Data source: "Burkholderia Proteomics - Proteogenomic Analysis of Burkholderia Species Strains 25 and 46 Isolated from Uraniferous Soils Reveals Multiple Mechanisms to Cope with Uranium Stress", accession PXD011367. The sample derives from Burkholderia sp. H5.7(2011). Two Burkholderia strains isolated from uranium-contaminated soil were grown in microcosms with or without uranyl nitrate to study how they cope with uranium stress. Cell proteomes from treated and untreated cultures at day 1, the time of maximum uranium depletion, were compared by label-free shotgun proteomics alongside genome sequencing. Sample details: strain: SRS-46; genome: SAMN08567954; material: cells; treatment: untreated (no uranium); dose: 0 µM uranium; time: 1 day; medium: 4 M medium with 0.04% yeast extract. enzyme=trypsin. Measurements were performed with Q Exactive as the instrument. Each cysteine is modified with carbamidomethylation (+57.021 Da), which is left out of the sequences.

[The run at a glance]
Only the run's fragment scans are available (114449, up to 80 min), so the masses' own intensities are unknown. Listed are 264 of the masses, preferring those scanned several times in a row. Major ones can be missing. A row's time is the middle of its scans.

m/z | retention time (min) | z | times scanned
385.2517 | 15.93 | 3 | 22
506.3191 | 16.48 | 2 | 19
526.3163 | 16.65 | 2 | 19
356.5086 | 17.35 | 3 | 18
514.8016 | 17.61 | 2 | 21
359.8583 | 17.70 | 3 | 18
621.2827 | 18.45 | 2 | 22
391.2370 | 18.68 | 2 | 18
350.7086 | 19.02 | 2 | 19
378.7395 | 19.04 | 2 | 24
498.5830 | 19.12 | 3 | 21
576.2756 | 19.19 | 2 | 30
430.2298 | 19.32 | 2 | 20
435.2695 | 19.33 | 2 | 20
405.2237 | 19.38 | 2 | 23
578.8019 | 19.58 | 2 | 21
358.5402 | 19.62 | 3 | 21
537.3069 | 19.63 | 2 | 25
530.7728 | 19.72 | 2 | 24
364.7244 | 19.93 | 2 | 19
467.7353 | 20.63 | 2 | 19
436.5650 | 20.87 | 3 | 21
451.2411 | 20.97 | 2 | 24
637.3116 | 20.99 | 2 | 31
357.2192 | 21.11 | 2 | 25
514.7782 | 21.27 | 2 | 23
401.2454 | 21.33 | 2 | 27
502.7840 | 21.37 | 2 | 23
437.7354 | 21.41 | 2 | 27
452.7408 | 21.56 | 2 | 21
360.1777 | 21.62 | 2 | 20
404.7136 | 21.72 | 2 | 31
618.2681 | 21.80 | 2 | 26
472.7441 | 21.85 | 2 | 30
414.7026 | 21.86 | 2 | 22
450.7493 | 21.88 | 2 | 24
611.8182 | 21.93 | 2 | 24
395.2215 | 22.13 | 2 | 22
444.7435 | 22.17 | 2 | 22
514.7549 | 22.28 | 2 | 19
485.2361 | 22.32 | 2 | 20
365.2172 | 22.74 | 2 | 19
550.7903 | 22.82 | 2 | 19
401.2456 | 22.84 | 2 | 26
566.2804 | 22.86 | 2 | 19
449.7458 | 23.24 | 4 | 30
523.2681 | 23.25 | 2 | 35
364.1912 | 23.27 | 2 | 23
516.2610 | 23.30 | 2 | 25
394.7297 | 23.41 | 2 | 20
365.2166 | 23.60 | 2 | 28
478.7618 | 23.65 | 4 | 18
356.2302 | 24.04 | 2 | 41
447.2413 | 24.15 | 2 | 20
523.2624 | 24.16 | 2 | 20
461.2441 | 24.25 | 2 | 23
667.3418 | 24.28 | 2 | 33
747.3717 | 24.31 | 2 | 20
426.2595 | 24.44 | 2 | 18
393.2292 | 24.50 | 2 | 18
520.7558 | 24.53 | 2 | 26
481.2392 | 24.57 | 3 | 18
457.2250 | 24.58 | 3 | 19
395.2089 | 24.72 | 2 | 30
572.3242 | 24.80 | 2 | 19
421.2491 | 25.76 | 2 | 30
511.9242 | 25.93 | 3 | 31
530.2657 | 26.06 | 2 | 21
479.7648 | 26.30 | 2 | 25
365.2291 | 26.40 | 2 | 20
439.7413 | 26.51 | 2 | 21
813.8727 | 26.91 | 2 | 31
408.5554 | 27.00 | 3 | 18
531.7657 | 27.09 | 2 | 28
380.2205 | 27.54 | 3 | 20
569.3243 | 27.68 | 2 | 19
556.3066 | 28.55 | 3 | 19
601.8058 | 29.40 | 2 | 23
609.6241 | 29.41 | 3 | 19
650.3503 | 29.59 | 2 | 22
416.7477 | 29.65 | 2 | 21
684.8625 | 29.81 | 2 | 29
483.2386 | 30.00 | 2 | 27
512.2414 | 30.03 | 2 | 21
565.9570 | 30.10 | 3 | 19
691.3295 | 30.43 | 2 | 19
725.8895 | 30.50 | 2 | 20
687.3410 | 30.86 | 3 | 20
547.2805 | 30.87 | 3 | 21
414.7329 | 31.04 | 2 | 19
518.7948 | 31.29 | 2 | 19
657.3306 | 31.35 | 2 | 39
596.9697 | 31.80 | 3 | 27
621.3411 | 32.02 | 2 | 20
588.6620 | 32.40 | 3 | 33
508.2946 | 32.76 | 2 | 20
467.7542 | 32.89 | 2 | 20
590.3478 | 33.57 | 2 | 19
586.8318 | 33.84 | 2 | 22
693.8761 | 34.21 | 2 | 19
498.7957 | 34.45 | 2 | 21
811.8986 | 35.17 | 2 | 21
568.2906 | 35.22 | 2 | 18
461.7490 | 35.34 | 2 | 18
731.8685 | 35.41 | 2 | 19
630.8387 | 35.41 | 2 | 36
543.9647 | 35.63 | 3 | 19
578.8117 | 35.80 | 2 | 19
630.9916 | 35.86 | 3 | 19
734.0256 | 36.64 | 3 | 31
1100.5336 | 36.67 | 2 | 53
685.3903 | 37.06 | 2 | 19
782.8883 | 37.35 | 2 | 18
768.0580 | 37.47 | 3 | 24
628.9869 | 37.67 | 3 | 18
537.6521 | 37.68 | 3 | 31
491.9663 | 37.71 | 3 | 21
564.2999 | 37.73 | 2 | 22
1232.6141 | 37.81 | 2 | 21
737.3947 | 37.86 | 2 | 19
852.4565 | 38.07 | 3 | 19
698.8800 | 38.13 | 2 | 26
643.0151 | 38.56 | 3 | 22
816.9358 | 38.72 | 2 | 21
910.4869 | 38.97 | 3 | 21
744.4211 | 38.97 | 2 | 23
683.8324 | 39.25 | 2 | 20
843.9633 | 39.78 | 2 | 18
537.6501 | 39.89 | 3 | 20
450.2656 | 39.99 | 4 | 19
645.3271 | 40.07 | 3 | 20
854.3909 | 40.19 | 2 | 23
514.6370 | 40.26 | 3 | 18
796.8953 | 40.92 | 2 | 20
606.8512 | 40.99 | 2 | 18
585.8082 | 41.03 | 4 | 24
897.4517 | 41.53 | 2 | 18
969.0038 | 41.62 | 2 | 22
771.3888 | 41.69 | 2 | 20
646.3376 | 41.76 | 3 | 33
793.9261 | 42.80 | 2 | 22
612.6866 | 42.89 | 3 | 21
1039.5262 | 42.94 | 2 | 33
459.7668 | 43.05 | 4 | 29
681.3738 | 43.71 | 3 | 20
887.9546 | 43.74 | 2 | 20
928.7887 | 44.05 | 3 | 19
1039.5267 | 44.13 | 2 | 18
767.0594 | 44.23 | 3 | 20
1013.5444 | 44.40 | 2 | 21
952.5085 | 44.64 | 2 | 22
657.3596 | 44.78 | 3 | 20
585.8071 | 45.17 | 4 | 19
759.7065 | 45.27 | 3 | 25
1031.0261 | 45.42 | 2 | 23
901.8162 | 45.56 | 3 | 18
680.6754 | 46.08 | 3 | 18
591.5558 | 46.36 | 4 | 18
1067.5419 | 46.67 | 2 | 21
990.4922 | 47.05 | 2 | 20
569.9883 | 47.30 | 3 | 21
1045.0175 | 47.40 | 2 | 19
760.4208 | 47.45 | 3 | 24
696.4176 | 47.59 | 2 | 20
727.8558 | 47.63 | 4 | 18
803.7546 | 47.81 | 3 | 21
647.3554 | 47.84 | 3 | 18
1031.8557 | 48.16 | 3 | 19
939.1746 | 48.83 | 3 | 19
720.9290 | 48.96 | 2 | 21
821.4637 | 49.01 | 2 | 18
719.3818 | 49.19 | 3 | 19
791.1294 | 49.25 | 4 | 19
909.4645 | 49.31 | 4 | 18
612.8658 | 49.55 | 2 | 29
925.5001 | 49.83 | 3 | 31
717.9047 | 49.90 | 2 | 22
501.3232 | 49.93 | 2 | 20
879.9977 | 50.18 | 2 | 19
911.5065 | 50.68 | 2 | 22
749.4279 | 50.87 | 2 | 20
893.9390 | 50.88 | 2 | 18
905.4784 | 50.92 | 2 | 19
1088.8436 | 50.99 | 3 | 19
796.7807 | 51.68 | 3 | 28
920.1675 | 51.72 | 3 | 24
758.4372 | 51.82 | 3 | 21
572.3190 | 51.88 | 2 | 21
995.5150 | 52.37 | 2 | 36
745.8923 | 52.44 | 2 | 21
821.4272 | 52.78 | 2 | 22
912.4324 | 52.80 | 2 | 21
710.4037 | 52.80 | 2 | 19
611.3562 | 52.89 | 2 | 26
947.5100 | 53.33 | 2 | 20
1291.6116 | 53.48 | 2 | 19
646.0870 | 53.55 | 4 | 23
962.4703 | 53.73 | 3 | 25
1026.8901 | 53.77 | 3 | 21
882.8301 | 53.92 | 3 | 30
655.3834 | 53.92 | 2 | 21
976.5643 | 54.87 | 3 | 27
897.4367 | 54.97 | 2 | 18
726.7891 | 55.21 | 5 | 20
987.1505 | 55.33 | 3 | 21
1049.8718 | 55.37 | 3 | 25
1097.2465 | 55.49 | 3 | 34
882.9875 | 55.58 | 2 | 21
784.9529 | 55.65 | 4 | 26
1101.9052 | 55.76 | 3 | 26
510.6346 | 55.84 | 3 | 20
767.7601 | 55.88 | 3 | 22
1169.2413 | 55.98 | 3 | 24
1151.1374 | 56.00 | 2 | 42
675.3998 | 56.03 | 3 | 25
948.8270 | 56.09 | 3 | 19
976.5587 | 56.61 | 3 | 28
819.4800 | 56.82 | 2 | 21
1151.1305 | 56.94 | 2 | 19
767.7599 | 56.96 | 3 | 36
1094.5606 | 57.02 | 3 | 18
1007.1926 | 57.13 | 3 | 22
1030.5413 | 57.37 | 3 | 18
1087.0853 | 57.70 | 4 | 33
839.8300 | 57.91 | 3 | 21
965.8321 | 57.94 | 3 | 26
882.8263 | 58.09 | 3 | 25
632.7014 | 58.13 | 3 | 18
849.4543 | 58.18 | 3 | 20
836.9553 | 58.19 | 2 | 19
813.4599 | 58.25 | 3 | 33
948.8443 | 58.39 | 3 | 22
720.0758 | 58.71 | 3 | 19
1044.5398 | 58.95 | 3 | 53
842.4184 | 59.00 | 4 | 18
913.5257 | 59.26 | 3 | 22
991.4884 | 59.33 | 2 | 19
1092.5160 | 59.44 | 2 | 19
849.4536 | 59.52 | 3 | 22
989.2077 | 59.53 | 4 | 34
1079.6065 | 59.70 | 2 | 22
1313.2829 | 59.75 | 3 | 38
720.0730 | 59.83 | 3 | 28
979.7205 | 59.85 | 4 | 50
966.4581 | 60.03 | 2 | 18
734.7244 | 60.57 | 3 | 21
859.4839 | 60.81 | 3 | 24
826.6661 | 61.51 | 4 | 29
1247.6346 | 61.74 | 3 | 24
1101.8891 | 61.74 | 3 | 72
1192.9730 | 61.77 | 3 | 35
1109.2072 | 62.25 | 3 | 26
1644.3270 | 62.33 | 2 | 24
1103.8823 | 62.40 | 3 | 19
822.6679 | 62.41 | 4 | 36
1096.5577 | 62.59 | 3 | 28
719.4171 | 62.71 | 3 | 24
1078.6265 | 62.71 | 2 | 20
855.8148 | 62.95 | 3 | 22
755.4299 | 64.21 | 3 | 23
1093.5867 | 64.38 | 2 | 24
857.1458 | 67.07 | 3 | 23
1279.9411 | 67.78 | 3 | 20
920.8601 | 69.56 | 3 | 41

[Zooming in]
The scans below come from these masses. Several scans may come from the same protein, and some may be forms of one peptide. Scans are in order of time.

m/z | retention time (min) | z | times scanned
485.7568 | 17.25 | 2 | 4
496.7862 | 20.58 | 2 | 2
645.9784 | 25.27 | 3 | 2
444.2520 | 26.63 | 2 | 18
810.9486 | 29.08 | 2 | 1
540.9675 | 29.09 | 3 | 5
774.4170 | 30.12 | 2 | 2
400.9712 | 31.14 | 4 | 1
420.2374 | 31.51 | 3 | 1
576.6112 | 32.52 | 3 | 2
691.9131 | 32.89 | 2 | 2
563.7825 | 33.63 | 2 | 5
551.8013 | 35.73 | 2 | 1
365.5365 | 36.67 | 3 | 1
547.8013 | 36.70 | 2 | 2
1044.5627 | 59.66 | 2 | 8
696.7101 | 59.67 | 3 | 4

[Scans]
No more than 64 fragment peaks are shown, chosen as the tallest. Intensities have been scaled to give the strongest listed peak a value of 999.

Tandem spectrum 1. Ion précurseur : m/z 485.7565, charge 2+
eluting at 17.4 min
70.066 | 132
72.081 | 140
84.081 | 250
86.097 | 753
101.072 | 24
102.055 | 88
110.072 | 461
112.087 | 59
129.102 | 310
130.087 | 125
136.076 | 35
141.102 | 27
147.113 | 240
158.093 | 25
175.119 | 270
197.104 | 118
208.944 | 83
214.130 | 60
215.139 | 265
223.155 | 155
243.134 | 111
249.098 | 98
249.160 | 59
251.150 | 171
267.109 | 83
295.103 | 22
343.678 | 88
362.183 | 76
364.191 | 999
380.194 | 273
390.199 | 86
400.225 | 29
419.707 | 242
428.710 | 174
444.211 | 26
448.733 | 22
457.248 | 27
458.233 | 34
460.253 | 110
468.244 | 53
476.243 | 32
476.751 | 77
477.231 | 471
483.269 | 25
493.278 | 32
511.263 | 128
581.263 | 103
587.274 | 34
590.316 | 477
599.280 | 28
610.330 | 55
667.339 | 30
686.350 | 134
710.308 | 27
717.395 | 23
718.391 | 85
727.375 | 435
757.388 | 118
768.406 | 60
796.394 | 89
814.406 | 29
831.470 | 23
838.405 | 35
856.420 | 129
Fragment ions: 175.119 y(1)+ +R; 460.253 y(4)+ +VGE; 686.350 y(6)+ +PE; 343.678 y(6)++; 757.388 y(7)+ +A; 457.248 y(8)++ +R; 214.130 b(2)+ +GR; 511.263 b(5)+ +APE; 610.330 b(6)+ +V; 796.394 b(8)+ +GE; 158.093 y(1)-NH3+; 448.733 y(8)-NH3++; 197.104 b(2)-NH3+; 483.269 a(5)+; 768.406 a(8)+; 476.751 prec-H2O++; 70.066 P immonium; 72.081 V immonium; 102.055 E immonium; 112.087 R-NH3 immonium
Sequence: GRAPEVGER, firm
Source protein: Gamma-glutamyltransferase (WK67_17705, A0AAU8UKK4, Burkholderia ubonensis)
Another precursor seems to contribute: IEHLSGGEK [z=2] - 147.113 y(1)+; 243.134 b(2)+; 380.194 b(3)+; 390.199 y(4)+; 477.231 y(5)+; 493.278 b(4)+; 590.316 y(6)+; 727.375 y(7)+; 856.420 y(8)+

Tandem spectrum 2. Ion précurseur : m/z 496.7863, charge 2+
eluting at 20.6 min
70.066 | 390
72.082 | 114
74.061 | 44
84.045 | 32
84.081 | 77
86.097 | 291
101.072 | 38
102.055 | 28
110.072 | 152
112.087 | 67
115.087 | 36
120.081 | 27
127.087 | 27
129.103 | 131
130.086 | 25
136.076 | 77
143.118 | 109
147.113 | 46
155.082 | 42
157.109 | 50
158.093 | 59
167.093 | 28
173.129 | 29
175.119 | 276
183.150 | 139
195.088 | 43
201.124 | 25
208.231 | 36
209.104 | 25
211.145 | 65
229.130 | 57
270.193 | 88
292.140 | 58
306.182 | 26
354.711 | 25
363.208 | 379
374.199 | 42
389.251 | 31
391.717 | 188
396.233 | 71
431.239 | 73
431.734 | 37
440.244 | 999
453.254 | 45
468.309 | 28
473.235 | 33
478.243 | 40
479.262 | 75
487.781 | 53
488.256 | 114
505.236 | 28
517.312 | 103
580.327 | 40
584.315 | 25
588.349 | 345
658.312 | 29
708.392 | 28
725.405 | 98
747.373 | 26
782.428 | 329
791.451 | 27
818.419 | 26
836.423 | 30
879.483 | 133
Fragment ions: 175.119 y(1)+ +R; 389.251 y(3)+ +TL; 517.312 y(4)+ +Q; 588.349 y(5)+ +A; 725.405 y(6)+ +H; 363.208 y(6)++; 782.428 y(7)+ +G; 391.717 y(7)++; 879.483 y(8)+ +P; 440.244 y(8)++; 211.145 b(2)+ +LP; 157.109 y(1)-H2O+; 158.093 y(1)-NH3+; 270.193 y(2)-H2O+; 431.239 y(8)-H2O++; 431.734 y(8)-NH3++; 183.150 a(2)+; 487.781 prec-H2O++; 127.087 internal PG-CO; 155.082 internal PG; 167.093 internal GH-CO; 195.088 internal GH; 209.104 internal HA; 292.140 internal PGH; 70.066 P immonium; 74.061 T immonium; 84.045 Q-NH3 immonium; 86.097 L/I immonium; 101.072 Q immonium; 110.072 H immonium; 112.087 R-NH3 immonium
Sequence: LPGHAQTLR, firm
Source protein: Gamma-glutamyltransferase (WK67_17705, A0AAU8UKK4, Burkholderia ubonensis)

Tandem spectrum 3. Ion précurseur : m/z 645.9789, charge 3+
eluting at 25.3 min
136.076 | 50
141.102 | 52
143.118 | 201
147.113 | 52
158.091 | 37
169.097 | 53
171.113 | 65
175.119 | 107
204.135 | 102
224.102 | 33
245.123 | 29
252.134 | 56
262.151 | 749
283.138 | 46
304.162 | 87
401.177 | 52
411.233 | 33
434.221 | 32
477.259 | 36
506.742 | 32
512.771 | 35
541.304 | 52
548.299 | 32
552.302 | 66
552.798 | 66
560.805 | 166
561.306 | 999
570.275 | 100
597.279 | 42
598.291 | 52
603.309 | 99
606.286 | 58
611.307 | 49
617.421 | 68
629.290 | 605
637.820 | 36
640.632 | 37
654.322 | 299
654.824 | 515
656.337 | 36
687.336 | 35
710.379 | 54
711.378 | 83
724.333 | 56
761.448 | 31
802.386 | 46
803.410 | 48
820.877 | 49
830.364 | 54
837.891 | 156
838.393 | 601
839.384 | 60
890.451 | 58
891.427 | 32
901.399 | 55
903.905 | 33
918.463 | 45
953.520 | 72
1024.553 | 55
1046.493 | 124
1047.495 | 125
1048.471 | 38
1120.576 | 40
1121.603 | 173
Fragment ions: -
Sequence: unknown

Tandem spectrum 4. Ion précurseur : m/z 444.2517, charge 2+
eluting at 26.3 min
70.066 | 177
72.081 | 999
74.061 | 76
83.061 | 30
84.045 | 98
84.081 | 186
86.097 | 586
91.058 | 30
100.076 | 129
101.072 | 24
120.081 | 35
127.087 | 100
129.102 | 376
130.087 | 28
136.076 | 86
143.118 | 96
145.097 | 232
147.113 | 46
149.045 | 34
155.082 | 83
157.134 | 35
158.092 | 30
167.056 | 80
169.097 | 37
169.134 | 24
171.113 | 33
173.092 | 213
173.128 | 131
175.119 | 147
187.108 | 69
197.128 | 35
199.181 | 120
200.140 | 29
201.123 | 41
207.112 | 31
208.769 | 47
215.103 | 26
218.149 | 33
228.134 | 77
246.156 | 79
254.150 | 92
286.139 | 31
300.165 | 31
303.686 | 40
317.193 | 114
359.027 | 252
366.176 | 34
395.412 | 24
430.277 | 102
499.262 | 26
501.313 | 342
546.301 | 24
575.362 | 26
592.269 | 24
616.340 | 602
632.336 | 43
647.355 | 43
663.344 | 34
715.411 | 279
Fragment ions: 175.119 y(1)+ +R; 246.156 y(2)+ +A; 317.193 y(3)+ +A; 430.277 y(4)+ +L; 501.313 y(5)+ +A; 616.340 y(6)+ +D; 715.411 y(7)+ +V; 173.092 b(2)+ +AT; 158.092 y(1)-NH3+; 300.165 y(3)-NH3+; 155.082 b(2)-H2O+; 254.150 b(3)-H2O+; 145.097 a(2)+; 173.128 internal TV-CO; 187.108 internal VD-CO; 201.123 internal TV; 215.103 internal VD; 286.139 internal VDA; 72.081 V immonium; 74.061 T immonium; 86.097 L/I immonium
Sequence: ATVDALAAR, firm
Source protein: a variant or close relative of Gamma-glutamyltransferase (WK67_17705, A0AAU8UKK4, Burkholderia ubonensis)

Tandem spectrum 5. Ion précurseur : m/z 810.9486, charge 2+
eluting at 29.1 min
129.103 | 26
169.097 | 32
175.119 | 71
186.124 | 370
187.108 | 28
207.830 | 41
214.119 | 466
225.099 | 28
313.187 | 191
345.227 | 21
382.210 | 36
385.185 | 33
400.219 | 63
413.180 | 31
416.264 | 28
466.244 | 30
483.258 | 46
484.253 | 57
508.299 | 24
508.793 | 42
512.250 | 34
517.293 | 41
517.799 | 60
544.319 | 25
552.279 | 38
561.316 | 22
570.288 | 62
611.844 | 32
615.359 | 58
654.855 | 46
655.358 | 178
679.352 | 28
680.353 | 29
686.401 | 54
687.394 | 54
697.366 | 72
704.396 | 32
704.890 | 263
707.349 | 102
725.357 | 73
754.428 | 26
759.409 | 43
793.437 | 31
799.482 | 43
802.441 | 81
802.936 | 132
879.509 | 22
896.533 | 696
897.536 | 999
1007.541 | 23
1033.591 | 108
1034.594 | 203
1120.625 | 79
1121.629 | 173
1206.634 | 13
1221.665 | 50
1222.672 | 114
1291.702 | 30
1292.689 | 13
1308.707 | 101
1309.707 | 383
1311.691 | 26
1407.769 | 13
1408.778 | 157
Fragment ions: 175.119 y(1)+ +R; 345.227 y(3)+ +GL; 416.264 y(4)+ +A; 544.319 y(5)+ +Q; 615.359 y(6)+ +A; 686.401 y(7)+ +A; 799.482 y(8)+ +L; 896.533 y(9)+ +P; 1033.591 y(10)+ +H; 517.293 y(10)++; 1120.625 y(11)+ +S; 1221.665 y(12)+ +T; 1308.707 y(13)+ +S; 654.855 y(13)++; 1407.769 y(14)+ +V; 704.396 y(14)++; 214.119 b(2)+ +NV; 313.187 b(3)+ +V; 400.219 b(4)+ +S; 725.357 b(7)+ +TSH; 879.509 y(9)-NH3+; 508.793 y(10)-NH3++; 382.210 b(4)-H2O+; 483.258 b(5)-H2O+; 570.288 b(6)-H2O+; 707.349 b(7)-H2O+; 186.124 a(2)+; 697.366 a(7)+; 802.441 prec-NH3++; 169.097 internal VS-H2O; 187.108 internal VS; 225.099 internal SH; 413.180 internal STSH; 802.936 prec-NH3++ 13C
Sequence: NVVSTSHPLAAQAGLR, firm
Source protein: Gamma-glutamyltransferase (WK67_17705, A0AAU8UKK4, Burkholderia ubonensis)

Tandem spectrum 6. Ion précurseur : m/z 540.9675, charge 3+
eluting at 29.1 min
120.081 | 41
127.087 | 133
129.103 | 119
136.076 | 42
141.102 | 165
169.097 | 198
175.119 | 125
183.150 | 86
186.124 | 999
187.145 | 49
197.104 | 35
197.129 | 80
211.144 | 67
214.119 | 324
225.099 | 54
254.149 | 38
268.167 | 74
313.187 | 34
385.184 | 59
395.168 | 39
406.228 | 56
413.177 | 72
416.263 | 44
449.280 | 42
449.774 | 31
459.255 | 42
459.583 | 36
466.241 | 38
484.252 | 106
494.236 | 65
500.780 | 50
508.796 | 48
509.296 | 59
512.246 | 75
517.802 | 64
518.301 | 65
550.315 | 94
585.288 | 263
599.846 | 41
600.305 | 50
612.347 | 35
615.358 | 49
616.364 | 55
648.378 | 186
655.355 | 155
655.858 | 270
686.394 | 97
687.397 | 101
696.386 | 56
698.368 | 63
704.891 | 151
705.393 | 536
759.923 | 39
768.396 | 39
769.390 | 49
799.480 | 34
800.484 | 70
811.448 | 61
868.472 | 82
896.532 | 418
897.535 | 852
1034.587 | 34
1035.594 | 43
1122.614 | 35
Same neutral mass as scan 5, in a different charge state and at about the same time. Shared peaks include scan 5's b(2)+, b(3)+, y(1)+, y(4)+, y(6)+, y(7)+, y(8)+ and y(9)+.
Fragment ions: 175.119 y(1)+ +R; 416.263 y(4)+ +AGL; 615.358 y(6)+ +AQ; 686.394 y(7)+ +A; 799.480 y(8)+ +L; 896.532 y(9)+ +P; 214.119 b(2)+ +NV; 313.187 b(3)+ +V; 186.124 a(2)+; 413.177 internal STSH
Sequence: NVVSTSHPLAAQAGLR, firm
Source protein: Gamma-glutamyltransferase (WK67_17705, A0AAU8UKK4, Burkholderia ubonensis)

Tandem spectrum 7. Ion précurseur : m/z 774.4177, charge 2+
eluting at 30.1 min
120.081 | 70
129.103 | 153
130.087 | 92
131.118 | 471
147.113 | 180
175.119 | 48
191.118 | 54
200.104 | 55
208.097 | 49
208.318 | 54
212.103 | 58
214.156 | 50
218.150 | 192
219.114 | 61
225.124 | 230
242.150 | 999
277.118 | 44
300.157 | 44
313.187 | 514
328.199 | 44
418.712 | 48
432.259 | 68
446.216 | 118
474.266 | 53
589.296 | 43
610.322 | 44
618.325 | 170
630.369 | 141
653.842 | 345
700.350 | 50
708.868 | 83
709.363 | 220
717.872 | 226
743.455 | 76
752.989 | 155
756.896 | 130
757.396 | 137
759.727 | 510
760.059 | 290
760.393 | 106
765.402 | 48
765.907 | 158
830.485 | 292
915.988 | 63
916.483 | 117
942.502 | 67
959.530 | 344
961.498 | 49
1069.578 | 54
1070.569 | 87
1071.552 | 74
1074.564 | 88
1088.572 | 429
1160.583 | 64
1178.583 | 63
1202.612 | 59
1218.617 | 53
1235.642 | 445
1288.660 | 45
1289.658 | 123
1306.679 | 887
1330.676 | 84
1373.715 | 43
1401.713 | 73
Fragment ions: 147.113 y(1)+ +K; 218.150 y(2)+ +A; 474.266 y(4)+ +QQ; 630.369 y(5)+ +R; 743.455 y(6)+ +L; 830.485 y(7)+ +S; 959.530 y(8)+ +E; 1088.572 y(9)+ +E; 1235.642 y(10)+ +F; 618.325 y(10)++; 1306.679 y(11)+ +A; 653.842 y(11)++; 717.872 y(12)++ +Q; 242.150 b(2)+ +LQ; 313.187 b(3)+ +A; 589.296 b(5)+ +FE; 1074.564 b(9)+; 1202.612 b(10)+ +Q; 1330.676 b(11)+ +Q; 1401.713 b(12)+ +A; 129.103 y(1)-H2O+; 130.087 y(1)-NH3+; 328.199 y(3)-H2O+; 942.502 y(8)-NH3+; 1070.569 y(9)-H2O+; 1071.552 y(9)-NH3+; 1218.617 y(10)-NH3+; 1288.660 y(11)-H2O+; 1289.658 y(11)-NH3+; 708.868 y(12)-H2O++; 709.363 y(12)-NH3++; 225.124 b(2)-NH3+; 214.156 a(2)+; 1373.715 a(12)+; 765.402 prec-H2O++; 765.907 prec-NH3++; 191.118 internal AF-CO; 200.104 internal QA; 219.114 internal AF; 277.118 internal FE; 120.081 F immonium
Sequence: LQAFEESLRQQAK, firm
Source protein: peptidylprolyl isomerase (WI38_02790, A0A102L0J0, Burkholderia ubonensis)

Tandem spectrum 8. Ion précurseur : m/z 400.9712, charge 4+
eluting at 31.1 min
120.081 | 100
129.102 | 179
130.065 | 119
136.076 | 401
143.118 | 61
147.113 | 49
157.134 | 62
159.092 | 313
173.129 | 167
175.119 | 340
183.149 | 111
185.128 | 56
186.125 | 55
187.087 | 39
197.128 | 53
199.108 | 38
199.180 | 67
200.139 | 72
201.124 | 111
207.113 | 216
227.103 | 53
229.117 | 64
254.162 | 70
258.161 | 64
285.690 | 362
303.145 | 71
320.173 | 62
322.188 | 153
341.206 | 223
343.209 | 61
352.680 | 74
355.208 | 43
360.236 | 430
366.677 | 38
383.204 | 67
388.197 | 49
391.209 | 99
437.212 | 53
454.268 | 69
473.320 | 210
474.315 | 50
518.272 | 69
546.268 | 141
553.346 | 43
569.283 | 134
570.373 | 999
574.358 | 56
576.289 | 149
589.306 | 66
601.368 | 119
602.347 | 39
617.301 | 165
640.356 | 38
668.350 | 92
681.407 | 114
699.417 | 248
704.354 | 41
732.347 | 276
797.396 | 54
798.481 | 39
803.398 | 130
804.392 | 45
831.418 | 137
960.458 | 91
Fragment ions: 175.119 y(1)+ +R; 360.236 y(3)+ +GK; 473.320 y(4)+ +I; 570.373 y(5)+ +P; 285.690 y(5)++; 699.417 y(6)+ +E; 798.481 y(7)+ +V; 391.209 b(3)+ +AYR; 617.301 b(5)+ +PE; 343.209 y(3)-NH3+; 553.346 y(5)-NH3+; 681.407 y(6)-H2O+; 341.206 y(6)-H2O++; 207.113 a(2)+; 589.306 a(5)+; 186.125 internal GK; 199.108 internal PE-CO; 201.124 internal VE-CO; 227.103 internal PE; 229.117 internal VE; 254.162 internal RP; 320.173 internal YR; 383.204 internal RPE; 546.268 internal YRPE; 569.283 internal RPEW; 136.076 Y immonium; 159.092 W immonium
Sequence: AYRPEWVEPIGKR, firm
Source protein: Gamma-glutamyltransferase (WK67_17705, A0AAU8UKK4, Burkholderia ubonensis)

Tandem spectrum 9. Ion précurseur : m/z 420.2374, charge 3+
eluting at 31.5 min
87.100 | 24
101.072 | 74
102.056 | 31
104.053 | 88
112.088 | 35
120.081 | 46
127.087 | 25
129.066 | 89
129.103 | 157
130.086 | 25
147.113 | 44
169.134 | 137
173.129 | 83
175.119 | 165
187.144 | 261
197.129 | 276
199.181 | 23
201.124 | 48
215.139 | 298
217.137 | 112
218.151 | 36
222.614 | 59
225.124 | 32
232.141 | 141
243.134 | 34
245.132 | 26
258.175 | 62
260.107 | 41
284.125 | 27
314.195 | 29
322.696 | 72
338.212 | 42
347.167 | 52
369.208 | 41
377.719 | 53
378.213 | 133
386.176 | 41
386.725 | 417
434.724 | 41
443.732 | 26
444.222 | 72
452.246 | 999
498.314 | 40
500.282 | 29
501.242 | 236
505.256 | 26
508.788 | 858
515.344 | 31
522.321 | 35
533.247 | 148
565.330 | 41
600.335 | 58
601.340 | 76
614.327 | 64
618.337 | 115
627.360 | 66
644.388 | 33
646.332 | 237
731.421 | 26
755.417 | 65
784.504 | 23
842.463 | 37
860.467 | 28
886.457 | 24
Fragment ions: 175.119 y(1)+ +R; 515.344 y(4)+ +AIR; 258.175 y(4)++; 644.388 y(5)+ +E; 322.696 y(5)++; 386.725 y(6)++ +Q; 452.246 y(7)++ +M; 508.788 y(8)++ +L; 565.330 y(9)++ +I; 243.134 b(2)+ +EI; 314.195 y(2)-NH3+; 498.314 y(4)-NH3+; 627.360 y(5)-NH3+; 755.417 y(6)-NH3+; 377.719 y(6)-H2O++; 378.213 y(6)-NH3++; 886.457 y(7)-NH3+; 443.732 y(7)-NH3++; 225.124 b(2)-H2O+; 338.212 b(3)-H2O+; 102.056 a(1)+; 215.139 a(2)+; 217.137 internal LM-CO; 245.132 internal LM; 260.107 internal MQ; 101.072 Q immonium; 104.053 M immonium; 112.088 R-NH3 immonium
Sequence: EILMQEAIRR, firm
Source protein: peptidylprolyl isomerase (WI38_02790, A0A102L0J0, Burkholderia ubonensis)

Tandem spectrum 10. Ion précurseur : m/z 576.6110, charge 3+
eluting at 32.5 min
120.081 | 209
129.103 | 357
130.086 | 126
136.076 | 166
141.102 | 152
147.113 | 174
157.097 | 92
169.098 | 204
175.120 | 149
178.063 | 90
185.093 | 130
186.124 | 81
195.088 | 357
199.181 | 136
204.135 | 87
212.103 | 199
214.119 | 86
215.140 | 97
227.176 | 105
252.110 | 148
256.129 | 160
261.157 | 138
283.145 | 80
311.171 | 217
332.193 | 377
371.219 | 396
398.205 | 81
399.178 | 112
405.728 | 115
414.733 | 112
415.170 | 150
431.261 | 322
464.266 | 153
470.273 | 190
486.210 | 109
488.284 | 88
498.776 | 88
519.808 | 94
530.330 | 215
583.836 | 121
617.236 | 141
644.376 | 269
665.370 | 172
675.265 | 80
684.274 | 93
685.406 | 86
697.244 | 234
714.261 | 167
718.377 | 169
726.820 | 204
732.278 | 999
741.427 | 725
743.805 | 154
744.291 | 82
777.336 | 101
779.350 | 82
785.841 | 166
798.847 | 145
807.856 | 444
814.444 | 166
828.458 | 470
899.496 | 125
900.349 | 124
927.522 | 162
Fragment ions: 147.113 y(1)+ +K; 204.135 y(2)+ +G; 261.157 y(3)+ +G; 332.193 y(4)+ +A; 431.261 y(5)+ +V; 530.330 y(6)+ +V; 644.376 y(7)+ +N; 741.427 y(8)+ +P; 371.219 y(8)++; 828.458 y(9)+ +S; 414.733 y(9)++; 899.496 y(10)+ +A; 498.776 y(11)++ +P; 195.088 b(2)+ +GH; 252.110 b(3)+ +G; 399.178 b(4)+ +F; 486.210 b(5)+ +S; 732.278 b(7)+ +MD; 415.170 b(8)++ +P; 129.103 y(1)-H2O+; 130.086 y(1)-NH3+; 186.124 y(2)-H2O+; 405.728 y(9)-H2O++; 714.261 b(7)-H2O+; 141.102 internal PA-CO; 157.097 internal SP-CO; 169.098 internal PA; 185.093 internal SP; 212.103 internal PN; 214.119 internal NV; 256.129 internal PAS; 311.171 internal PNV; 398.205 internal SPNV; 120.081 F immonium
Sequence: GHGFSMDPASPNVVAGGK, firm
Source protein: a variant or close relative of Gamma-glutamyltransferase (WK67_17705, A0AAU8UKK4, Burkholderia ubonensis)

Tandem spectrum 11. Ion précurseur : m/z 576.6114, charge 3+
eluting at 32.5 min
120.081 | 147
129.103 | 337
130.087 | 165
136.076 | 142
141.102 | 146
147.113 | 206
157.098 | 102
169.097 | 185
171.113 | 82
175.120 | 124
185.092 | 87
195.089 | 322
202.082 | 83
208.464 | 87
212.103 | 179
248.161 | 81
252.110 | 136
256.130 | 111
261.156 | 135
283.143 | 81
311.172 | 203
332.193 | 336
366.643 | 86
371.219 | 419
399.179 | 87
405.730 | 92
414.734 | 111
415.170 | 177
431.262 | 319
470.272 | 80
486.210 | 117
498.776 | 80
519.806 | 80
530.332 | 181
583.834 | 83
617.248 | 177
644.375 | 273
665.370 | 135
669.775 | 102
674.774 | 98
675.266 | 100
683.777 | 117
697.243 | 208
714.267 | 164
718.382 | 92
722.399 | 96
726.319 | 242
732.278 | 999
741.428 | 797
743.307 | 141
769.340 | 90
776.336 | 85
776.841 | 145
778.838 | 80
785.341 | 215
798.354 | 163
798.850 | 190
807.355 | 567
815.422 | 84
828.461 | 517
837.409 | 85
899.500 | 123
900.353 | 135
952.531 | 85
Same precursor as scan 10 and at about the same time. The peaks in common include that scan's y(6)+, y(7)+, y(8)+, y(8)++, y(9)+, y(9)++, y(10)+ and y(11)++.
Fragment ions: 147.113 y(1)+ +K; 261.156 y(3)+ +GG; 332.193 y(4)+ +A; 431.262 y(5)+ +V; 530.332 y(6)+ +V; 644.375 y(7)+ +N; 741.428 y(8)+ +P; 371.219 y(8)++; 828.461 y(9)+ +S; 414.734 y(9)++; 899.500 y(10)+ +A; 498.776 y(11)++ +P; 195.089 b(2)+ +GH; 252.110 b(3)+ +G; 399.179 b(4)+ +F; 486.210 b(5)+ +S; 617.248 b(6)+ +M; 732.278 b(7)+ +D; 366.643 b(7)++; 415.170 b(8)++ +P; 129.103 y(1)-H2O+; 130.087 y(1)-NH3+; 405.730 y(9)-H2O++; 714.267 b(7)-H2O+; 141.102 internal PA-CO; 157.098 internal SP-CO; 169.097 internal PA; 171.113 internal VA; 185.092 internal SP; 212.103 internal PN; 256.130 internal PAS; 311.172 internal PNV; 120.081 F immonium
Sequence: GHGFSMDPASPNVVAGGK, firm
Source protein: a variant or close relative of Gamma-glutamyltransferase (WK67_17705, A0AAU8UKK4, Burkholderia ubonensis)

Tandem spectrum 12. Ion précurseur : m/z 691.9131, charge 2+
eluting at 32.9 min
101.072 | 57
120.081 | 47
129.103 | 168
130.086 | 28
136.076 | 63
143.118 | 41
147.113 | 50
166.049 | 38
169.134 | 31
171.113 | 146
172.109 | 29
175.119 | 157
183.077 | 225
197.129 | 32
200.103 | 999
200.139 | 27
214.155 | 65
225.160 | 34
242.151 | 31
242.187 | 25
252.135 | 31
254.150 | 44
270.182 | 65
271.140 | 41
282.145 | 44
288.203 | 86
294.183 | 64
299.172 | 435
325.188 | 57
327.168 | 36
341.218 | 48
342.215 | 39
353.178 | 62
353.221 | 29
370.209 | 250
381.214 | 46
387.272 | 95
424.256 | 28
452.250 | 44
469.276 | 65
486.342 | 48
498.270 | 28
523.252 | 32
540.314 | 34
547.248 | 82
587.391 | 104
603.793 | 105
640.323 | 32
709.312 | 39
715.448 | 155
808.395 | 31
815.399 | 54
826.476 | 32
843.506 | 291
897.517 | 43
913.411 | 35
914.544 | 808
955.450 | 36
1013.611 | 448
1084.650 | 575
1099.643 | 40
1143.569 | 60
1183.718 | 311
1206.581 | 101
Fragment ions: 175.119 y(1)+ +R; 288.203 y(2)+ +L; 387.272 y(3)+ +V; 486.342 y(4)+ +V; 587.391 y(5)+ +T; 715.448 y(6)+ +Q; 843.506 y(7)+ +Q; 914.544 y(8)+ +A; 1013.611 y(9)+ +V; 1084.650 y(10)+ +A; 1183.718 y(11)+ +V; 200.103 b(2)+ +AQ; 299.172 b(3)+ +V; 370.209 b(4)+ +A; 469.276 b(5)+ +V; 540.314 b(6)+ +A; 826.476 y(7)-NH3+; 897.517 y(8)-NH3+; 183.077 b(2)-NH3+; 282.145 b(3)-NH3+; 353.178 b(4)-NH3+; 452.250 b(5)-NH3+; 172.109 a(2)+; 342.215 a(4)+; 143.118 internal VA-CO; 171.113 internal VA; 242.151 internal AVA; 270.182 internal VAV; 341.218 internal VAVA; 101.072 Q immonium
Sequence: AQVAVAQQTVVLR, firm
Source protein: peptidylprolyl isomerase (WI38_02790, A0A102L0J0, Burkholderia ubonensis)

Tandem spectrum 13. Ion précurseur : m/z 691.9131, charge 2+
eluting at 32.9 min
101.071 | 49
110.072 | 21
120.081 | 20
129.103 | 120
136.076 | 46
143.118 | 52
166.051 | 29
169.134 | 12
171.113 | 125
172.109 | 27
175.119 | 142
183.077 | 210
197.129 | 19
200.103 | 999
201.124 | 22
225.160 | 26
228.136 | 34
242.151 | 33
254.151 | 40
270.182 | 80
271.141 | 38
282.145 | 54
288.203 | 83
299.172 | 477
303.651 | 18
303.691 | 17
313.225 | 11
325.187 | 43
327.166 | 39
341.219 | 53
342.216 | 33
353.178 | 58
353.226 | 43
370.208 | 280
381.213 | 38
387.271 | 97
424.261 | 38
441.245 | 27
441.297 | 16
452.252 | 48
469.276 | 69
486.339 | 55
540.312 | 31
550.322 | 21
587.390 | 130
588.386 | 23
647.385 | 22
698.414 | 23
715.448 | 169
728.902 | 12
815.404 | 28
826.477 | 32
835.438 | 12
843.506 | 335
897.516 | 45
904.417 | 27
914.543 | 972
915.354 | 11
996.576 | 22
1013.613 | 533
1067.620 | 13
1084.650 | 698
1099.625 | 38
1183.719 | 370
The same precursor as scan 12 and at about the same time. The peaks in common include that scan's y(4)+, y(5)+, y(6)+, y(7)+, y(8)+, y(9)+, y(10)+ and y(11)+.
Fragment ions: 175.119 y(1)+ +R; 288.203 y(2)+ +L; 387.271 y(3)+ +V; 486.339 y(4)+ +V; 587.390 y(5)+ +T; 715.448 y(6)+ +Q; 843.506 y(7)+ +Q; 914.543 y(8)+ +A; 1013.613 y(9)+ +V; 1084.650 y(10)+ +A; 1183.719 y(11)+ +V; 200.103 b(2)+ +AQ; 299.172 b(3)+ +V; 370.208 b(4)+ +A; 469.276 b(5)+ +V; 540.312 b(6)+ +A; 698.414 y(6)-NH3+; 826.477 y(7)-NH3+; 897.516 y(8)-NH3+; 996.576 y(9)-NH3+; 1067.620 y(10)-NH3+; 647.385 y(12)-H2O++; 183.077 b(2)-NH3+; 282.145 b(3)-NH3+; 353.178 b(4)-NH3+; 452.252 b(5)-NH3+; 172.109 a(2)+; 342.216 a(4)+; 143.118 internal VA-CO; 171.113 internal VA; 201.124 internal TV; 228.136 internal QV; 242.151 internal AVA; 270.182 internal VAV; 341.219 internal VAVA; 101.071 Q immonium
Sequence: AQVAVAQQTVVLR, firm
Source protein: peptidylprolyl isomerase (WI38_02790, A0A102L0J0, Burkholderia ubonensis)

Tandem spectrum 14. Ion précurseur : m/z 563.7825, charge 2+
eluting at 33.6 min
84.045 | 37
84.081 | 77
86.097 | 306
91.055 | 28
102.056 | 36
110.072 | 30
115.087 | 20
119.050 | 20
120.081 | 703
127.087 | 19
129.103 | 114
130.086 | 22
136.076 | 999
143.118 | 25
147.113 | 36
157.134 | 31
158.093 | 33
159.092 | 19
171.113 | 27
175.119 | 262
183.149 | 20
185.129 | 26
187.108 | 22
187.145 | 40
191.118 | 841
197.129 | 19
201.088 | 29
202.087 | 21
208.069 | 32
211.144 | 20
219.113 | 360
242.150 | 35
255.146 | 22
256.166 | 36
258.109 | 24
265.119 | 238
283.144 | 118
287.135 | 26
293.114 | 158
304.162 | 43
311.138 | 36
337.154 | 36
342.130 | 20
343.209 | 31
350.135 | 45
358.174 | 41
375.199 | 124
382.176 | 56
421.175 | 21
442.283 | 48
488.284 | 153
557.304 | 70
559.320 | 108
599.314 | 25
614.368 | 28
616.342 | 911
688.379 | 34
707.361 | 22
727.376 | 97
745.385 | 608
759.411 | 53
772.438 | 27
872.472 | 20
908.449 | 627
Fragment ions: 175.119 y(1)+ +R; 304.162 y(2)+ +E; 375.199 y(3)+ +A; 488.284 y(4)+ +L; 559.320 y(5)+ +A; 616.342 y(6)+ +G; 745.385 y(7)+ +E; 908.449 y(8)+ +Y; 219.113 b(2)+ +AF; 382.176 b(3)+ +Y; 158.093 y(1)-NH3+; 287.135 y(2)-NH3+; 358.174 y(3)-NH3+; 599.314 y(6)-NH3+; 727.376 y(7)-H2O+; 191.118 a(2)+; 157.134 internal AL-CO; 185.129 internal AL; 201.088 internal AE; 242.150 internal GAL; 256.166 internal ALA; 258.109 internal EGA; 265.119 internal YE-CO; 283.144 internal FY-CO; 293.114 internal YE; 311.138 internal FY; 350.135 internal YEG; 421.175 internal YEGA; 84.045 E-H2O immonium; 86.097 L/I immonium; 102.056 E immonium; 120.081 F immonium; 136.076 Y immonium
Sequence: AFYEGALAER, firm
Source protein: Gamma-glutamyltransferase (WK67_17705, A0AAU8UKK4, Burkholderia ubonensis)

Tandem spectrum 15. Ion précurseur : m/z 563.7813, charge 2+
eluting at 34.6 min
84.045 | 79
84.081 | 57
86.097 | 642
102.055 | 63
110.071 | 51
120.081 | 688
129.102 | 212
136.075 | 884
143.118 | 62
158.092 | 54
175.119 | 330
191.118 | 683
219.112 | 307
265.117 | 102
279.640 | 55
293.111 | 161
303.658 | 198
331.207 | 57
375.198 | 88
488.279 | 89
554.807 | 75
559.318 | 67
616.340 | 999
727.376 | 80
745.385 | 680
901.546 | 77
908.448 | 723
Same precursor as scan 14. Recurring here: that scan's b(2)+, y(1)+, y(3)+, y(4)+, y(5)+, y(6)+, y(7)+ and y(8)+.
Fragment ions: 175.119 y(1)+ +R; 375.198 y(3)+ +AE; 488.279 y(4)+ +L; 559.318 y(5)+ +A; 616.340 y(6)+ +G; 745.385 y(7)+ +E; 908.448 y(8)+ +Y; 219.112 b(2)+ +AF; 158.092 y(1)-NH3+; 727.376 y(7)-H2O+; 191.118 a(2)+; 265.117 internal YE-CO; 293.111 internal YE; 84.045 E-H2O immonium; 86.097 L/I immonium; 102.055 E immonium; 120.081 F immonium; 136.075 Y immonium
Sequence: AFYEGALAER, firm
Source protein: Gamma-glutamyltransferase (WK67_17705, A0AAU8UKK4, Burkholderia ubonensis)

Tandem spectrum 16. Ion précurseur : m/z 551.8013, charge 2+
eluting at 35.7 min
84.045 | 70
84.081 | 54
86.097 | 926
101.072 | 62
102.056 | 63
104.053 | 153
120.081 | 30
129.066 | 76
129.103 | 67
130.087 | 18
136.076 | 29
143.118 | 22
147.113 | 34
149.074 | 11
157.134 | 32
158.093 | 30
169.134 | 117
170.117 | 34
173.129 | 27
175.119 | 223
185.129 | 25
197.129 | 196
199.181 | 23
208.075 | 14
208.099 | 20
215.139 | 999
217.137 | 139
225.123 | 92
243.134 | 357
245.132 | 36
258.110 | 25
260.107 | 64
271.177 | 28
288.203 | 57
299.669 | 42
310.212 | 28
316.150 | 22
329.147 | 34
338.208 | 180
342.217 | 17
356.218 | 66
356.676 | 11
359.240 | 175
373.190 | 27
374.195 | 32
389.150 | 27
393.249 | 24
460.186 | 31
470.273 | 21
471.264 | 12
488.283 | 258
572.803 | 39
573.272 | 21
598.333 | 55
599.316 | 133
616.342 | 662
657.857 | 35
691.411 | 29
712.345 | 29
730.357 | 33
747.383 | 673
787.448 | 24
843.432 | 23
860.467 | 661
Compared with scan 9, the neutral mass is about 156.10 Da lighter. The peaks in common include that scan's b(2)+ and y(1)+. Moved by the same mass, divided by the ion's charge: that scan's y(4)+ to 359.240 (y(3)+ here), y(5)+ to 488.283 (y(4)+ here), y(7)++ to 374.195 (y(6)++ here).
Fragment ions: 175.119 y(1)+ +R; 288.203 y(2)+ +I; 359.240 y(3)+ +A; 488.283 y(4)+ +E; 616.342 y(5)+ +Q; 747.383 y(6)+ +M; 374.195 y(6)++; 860.467 y(7)+ +L; 243.134 b(2)+ +EI; 356.218 b(3)+ +L; 158.093 y(1)-NH3+; 271.177 y(2)-NH3+; 342.217 y(3)-NH3+; 470.273 y(4)-H2O+; 598.333 y(5)-H2O+; 599.316 y(5)-NH3+; 299.669 y(5)-H2O++; 730.357 y(6)-NH3+; 843.432 y(7)-NH3+; 225.123 b(2)-H2O+; 338.208 b(3)-H2O+; 102.056 a(1)+; 215.139 a(2)+; 157.134 internal AI-CO; 185.129 internal AI; 217.137 internal LM-CO; 245.132 internal LM; 258.110 internal QE; 260.107 internal MQ; 329.147 internal QEA; 373.190 internal LMQ; 389.150 internal MQE; 460.186 internal MQEA; 84.045 E-H2O immonium; 86.097 L/I immonium; 101.072 Q immonium; 104.053 M immonium
Sequence: EILMQEAIR, firm
Source protein: peptidylprolyl isomerase (WI38_02790, A0A102L0J0, Burkholderia ubonensis)

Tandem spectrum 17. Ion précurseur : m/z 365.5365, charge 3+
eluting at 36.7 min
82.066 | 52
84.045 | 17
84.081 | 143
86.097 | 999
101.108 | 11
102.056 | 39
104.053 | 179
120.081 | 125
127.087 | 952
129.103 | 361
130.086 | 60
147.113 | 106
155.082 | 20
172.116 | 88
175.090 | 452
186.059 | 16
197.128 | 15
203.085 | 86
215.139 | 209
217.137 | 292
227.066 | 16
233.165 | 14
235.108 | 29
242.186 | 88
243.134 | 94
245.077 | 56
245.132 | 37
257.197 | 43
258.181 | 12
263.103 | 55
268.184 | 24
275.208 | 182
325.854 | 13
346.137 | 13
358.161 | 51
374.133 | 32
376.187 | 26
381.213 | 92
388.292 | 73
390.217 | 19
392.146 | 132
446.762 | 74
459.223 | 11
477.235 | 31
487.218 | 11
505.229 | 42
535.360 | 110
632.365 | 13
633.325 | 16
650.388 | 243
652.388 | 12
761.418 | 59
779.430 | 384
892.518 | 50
Fragment ions: 147.113 y(1)+ +K; 275.208 y(2)+ +K; 388.292 y(3)+ +L; 535.360 y(4)+ +F; 268.184 y(4)++; 650.388 y(5)+ +D; 779.430 y(6)+ +E; 390.217 y(6)++; 892.518 y(7)+ +I; 446.762 y(7)++; 203.085 b(2)+ +AM; 129.103 y(1)-H2O+; 130.086 y(1)-NH3+; 257.197 y(2)-H2O+; 258.181 y(2)-NH3+; 761.418 y(6)-H2O+; 381.213 y(6)-H2O++; 175.090 a(2)+; 215.139 internal IE-CO; 217.137 internal MI-CO; 227.066 internal ED-H2O; 235.108 internal DF-CO; 242.186 internal LK; 243.134 internal IE; 245.077 internal ED; 245.132 internal MI; 263.103 internal DF; 358.161 internal IED; 374.133 internal EDF-H2O; 376.187 internal DFL; 392.146 internal EDF; 505.229 internal IEDF; 84.045 E-H2O immonium; 84.081 K-NH3 immonium; 86.097 L/I immonium; 101.108 K immonium; 102.056 E immonium; 104.053 M immonium; 120.081 F immonium
Sequence: AMIEDFLKK, firm
Source protein: peptidylprolyl isomerase (WI38_02790, A0A102L0J0, Burkholderia ubonensis)

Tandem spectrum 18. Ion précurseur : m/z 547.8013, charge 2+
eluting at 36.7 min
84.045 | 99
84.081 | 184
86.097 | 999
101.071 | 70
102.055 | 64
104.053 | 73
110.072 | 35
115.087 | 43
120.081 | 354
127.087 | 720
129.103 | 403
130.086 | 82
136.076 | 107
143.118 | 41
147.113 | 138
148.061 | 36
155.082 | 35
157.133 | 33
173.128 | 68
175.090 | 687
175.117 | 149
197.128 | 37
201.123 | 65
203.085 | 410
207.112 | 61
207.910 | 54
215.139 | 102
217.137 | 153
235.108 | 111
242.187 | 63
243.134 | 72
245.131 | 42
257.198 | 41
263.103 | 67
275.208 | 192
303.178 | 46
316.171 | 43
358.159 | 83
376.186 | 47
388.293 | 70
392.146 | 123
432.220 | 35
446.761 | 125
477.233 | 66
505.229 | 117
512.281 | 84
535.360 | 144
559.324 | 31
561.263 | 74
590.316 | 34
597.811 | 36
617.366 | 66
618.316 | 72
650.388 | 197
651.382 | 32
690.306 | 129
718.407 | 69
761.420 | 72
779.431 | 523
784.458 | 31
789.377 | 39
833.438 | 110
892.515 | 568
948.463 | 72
The same neutral mass as scan 17, in a different charge state and at about the same time. Recurring here: that scan's y(1)+, y(2)+, y(3)+, y(4)+, y(5)+, y(6)+, y(7)+ and y(7)++.
Fragment ions: 147.113 y(1)+ +K; 275.208 y(2)+ +K; 388.293 y(3)+ +L; 535.360 y(4)+ +F; 650.388 y(5)+ +D; 779.431 y(6)+ +E; 892.515 y(7)+ +I; 446.761 y(7)++; 512.281 y(8)++ +M; 203.085 b(2)+ +AM; 316.171 b(3)+ +I; 129.103 y(1)-H2O+; 130.086 y(1)-NH3+; 257.198 y(2)-H2O+; 761.420 y(6)-H2O+; 175.090 a(2)+; 215.139 internal IE-CO; 217.137 internal MI-CO; 235.108 internal DF-CO; 242.187 internal LK; 243.134 internal IE; 245.131 internal MI; 263.103 internal DF; 358.159 internal IED; 376.186 internal DFL; 392.146 internal EDF; 505.229 internal IEDF; 84.045 E-H2O immonium; 84.081 K-NH3 immonium; 86.097 L/I immonium; 102.055 E immonium; 104.053 M immonium; 120.081 F immonium
Sequence: AMIEDFLKK, firm
Source protein: peptidylprolyl isomerase (WI38_02790, A0A102L0J0, Burkholderia ubonensis)
Another precursor seems to contribute: ISVKPLLTVEEEQR [z=3] - 175.117 y(1)+; 201.123 b(2)+; 303.178 y(2)+; 432.220 y(3)+; 561.263 y(4)+; 690.306 y(5)+; 789.377 y(6)+

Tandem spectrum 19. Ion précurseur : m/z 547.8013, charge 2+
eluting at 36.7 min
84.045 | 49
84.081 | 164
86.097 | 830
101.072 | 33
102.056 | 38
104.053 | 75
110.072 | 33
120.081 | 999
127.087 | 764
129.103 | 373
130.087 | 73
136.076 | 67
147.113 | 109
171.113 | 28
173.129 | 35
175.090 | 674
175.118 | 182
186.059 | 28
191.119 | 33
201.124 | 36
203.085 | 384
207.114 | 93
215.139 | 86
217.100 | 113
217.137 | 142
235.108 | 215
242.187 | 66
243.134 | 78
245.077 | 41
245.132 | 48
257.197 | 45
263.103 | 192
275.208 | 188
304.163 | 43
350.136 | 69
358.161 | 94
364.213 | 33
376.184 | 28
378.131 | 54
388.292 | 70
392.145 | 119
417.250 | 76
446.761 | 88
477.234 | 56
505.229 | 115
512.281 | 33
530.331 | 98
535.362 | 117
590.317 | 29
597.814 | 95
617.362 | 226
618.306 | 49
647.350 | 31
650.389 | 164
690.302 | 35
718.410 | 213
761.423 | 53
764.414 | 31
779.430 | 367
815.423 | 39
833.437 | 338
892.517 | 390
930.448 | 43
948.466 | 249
Same precursor as scan 18 and at about the same time. The peaks in common include that scan's y(2)+, y(3)+, y(4)+, y(5)+, y(6)+, y(7)+, y(7)++ and y(8)++.
Fragment ions: 147.113 y(1)+ +K; 275.208 y(2)+ +K; 388.292 y(3)+ +L; 535.362 y(4)+ +F; 650.389 y(5)+ +D; 779.430 y(6)+ +E; 892.517 y(7)+ +I; 446.761 y(7)++; 512.281 y(8)++ +M; 203.085 b(2)+ +AM; 129.103 y(1)-H2O+; 130.087 y(1)-NH3+; 257.197 y(2)-H2O+; 761.423 y(6)-H2O+; 175.090 a(2)+; 215.139 internal IE-CO; 217.137 internal MI-CO; 235.108 internal DF-CO; 242.187 internal LK; 243.134 internal IE; 245.077 internal ED; 245.132 internal MI; 263.103 internal DF; 358.161 internal IED; 376.184 internal DFL; 392.145 internal EDF; 505.229 internal IEDF; 84.045 E-H2O immonium; 84.081 K-NH3 immonium; 86.097 L/I immonium; 102.056 E immonium; 104.053 M immonium; 120.081 F immonium
Sequence: AMIEDFLKK, firm
Source protein: peptidylprolyl isomerase (WI38_02790, A0A102L0J0, Burkholderia ubonensis)

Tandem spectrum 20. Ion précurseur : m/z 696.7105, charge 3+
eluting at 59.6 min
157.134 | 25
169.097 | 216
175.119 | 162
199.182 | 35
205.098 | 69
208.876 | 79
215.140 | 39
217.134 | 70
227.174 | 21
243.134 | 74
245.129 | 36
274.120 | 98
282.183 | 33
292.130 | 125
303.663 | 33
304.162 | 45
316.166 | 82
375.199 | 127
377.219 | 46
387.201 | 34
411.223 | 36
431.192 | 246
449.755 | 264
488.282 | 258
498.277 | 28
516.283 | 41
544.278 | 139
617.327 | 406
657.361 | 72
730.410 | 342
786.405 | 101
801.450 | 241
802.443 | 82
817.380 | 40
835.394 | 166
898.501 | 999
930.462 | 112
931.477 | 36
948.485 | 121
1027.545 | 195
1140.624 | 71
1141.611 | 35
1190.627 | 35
Fragment ions: 175.119 y(1)+ +R; 304.162 y(2)+ +E; 375.199 y(3)+ +A; 488.282 y(4)+ +I; 617.327 y(5)+ +E; 730.410 y(6)+ +I; 801.450 y(7)+ +A; 898.501 y(8)+ +P; 449.755 y(8)++; 1027.545 y(9)+ +E; 1140.624 y(10)+ +L; 205.098 b(2)+ +FG; 292.130 b(3)+ +S; 835.394 b(8)+; 948.485 b(9)+ +L; 274.120 b(3)-H2O+; 387.201 b(4)-H2O+; 169.097 internal PA; 199.182 internal LL-CO; 215.140 internal LE-CO; 217.134 internal PF-CO; 227.174 internal LL; 243.134 internal LE; 245.129 internal PF; 282.183 internal PAI; 316.166 internal PFA; 411.223 internal LEPA; 431.192 internal PFAD; 544.278 internal PFADL; 657.361 internal PFADLL
Sequence: FGSLPFADLLEPAIEIAER, firm
Source protein: Gamma-glutamyltransferase (WK67_17705, A0AAU8UKK4, Burkholderia ubonensis)

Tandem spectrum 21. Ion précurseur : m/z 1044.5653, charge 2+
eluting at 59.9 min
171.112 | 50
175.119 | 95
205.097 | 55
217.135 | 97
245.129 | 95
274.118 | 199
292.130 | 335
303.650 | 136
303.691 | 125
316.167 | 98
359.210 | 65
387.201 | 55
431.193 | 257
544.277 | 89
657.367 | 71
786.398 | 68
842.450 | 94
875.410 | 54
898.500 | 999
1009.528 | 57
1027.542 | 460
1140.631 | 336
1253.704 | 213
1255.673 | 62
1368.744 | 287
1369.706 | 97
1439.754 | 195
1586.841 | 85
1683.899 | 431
The same neutral mass as scan 20, at another charge and at about the same time. The peaks in common include that scan's b(2)+, b(3)+, y(1)+, y(8)+, y(9)+ and y(10)+.
Fragment ions: 175.119 y(1)+ +R; 898.500 y(8)+; 1027.542 y(9)+ +E; 1140.631 y(10)+ +L; 1253.704 y(11)+ +L; 1368.744 y(12)+ +D; 1586.841 y(14)+ +FA; 1683.899 y(15)+ +P; 842.450 y(15)++; 205.097 b(2)+ +FG; 292.130 b(3)+ +S; 1009.528 y(9)-H2O+; 274.118 b(3)-H2O+; 387.201 b(4)-H2O+; 217.135 internal PF-CO; 245.129 internal PF; 316.167 internal PFA; 431.193 internal PFAD; 544.277 internal PFADL
Sequence: FGSLPFADLLEPAIEIAER, firm
Source protein: Gamma-glutamyltransferase (WK67_17705, A0AAU8UKK4, Burkholderia ubonensis)

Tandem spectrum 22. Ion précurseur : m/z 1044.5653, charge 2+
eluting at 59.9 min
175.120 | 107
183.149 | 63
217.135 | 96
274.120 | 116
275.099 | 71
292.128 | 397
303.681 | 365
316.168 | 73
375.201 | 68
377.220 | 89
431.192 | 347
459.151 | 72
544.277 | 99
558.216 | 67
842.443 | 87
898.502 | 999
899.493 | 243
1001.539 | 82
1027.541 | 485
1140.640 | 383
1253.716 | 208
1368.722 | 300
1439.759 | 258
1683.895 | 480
The same precursor as scan 21 and at about the same time. The peaks in common include scan 21's y(1)+, y(8)+, y(9)+, y(10)+, y(11)+, y(12)+, y(15)+ and y(15)++.
Fragment ions: 175.120 y(1)+ +R; 375.201 y(3)+ +AE; 898.502 y(8)+; 1027.541 y(9)+ +E; 1140.640 y(10)+ +L; 1253.716 y(11)+ +L; 1368.722 y(12)+ +D; 1439.759 y(13)+ +A; 1683.895 y(15)+ +PF; 842.443 y(15)++; 292.128 b(3)+ +FGS; 274.120 b(3)-H2O+; 316.168 internal PFA; 431.192 internal PFAD; 544.277 internal PFADL
Sequence: FGSLPFADLLEPAIEIAER, firm
Source protein: Gamma-glutamyltransferase (WK67_17705, A0AAU8UKK4, Burkholderia ubonensis)

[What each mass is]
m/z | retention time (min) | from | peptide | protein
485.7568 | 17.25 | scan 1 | GRAPEVGER | Gamma-glutamyltransferase (A0AAU8UKK4)
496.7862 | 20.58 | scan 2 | LPGHAQTLR | Gamma-glutamyltransferase (A0AAU8UKK4)
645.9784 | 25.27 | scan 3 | no label | -
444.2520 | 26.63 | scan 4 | ATVDALAAR | a variant or close relative of Gamma-glutamyltransferase (A0AAU8UKK4)
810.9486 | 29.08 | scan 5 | NVVSTSHPLAAQAGLR | Gamma-glutamyltransferase (A0AAU8UKK4)
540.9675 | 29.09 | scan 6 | NVVSTSHPLAAQAGLR | Gamma-glutamyltransferase (A0AAU8UKK4)
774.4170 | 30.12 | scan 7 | LQAFEESLRQQAK | peptidylprolyl isomerase (A0A102L0J0)
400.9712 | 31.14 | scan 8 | AYRPEWVEPIGKR | Gamma-glutamyltransferase (A0AAU8UKK4)
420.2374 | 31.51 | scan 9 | EILMQEAIRR | peptidylprolyl isomerase (A0A102L0J0)
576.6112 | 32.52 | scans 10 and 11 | GHGFSMDPASPNVVAGGK | a variant or close relative of Gamma-glutamyltransferase (A0AAU8UKK4)
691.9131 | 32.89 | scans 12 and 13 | AQVAVAQQTVVLR | peptidylprolyl isomerase (A0A102L0J0)
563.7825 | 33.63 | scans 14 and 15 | AFYEGALAER | Gamma-glutamyltransferase (A0AAU8UKK4)
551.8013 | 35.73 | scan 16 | EILMQEAIR | peptidylprolyl isomerase (A0A102L0J0)
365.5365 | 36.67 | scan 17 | AMIEDFLKK | peptidylprolyl isomerase (A0A102L0J0)
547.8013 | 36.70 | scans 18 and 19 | AMIEDFLKK | peptidylprolyl isomerase (A0A102L0J0)
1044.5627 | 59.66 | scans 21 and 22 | FGSLPFADLLEPAIEIAER | Gamma-glutamyltransferase (A0AAU8UKK4)
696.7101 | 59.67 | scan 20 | FGSLPFADLLEPAIEIAER | Gamma-glutamyltransferase (A0AAU8UKK4)

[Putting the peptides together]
- Scans 1, 2, 4, 5, 6, 8, 10, 11, 14, 15, 20, 21 and 22: 8 peptides of Gamma-glutamyltransferase (WK67_17705, A0AAU8UKK4, Burkholderia ubonensis) or of its close relatives.
- Scans 7, 9, 12, 13, 16, 17, 18 and 19: 5 peptides of peptidylprolyl isomerase (WI38_02790, A0A102L0J0, Burkholderia ubonensis). These scans cover residues 68-77, 87-108 and 245-257 of its 259 residues.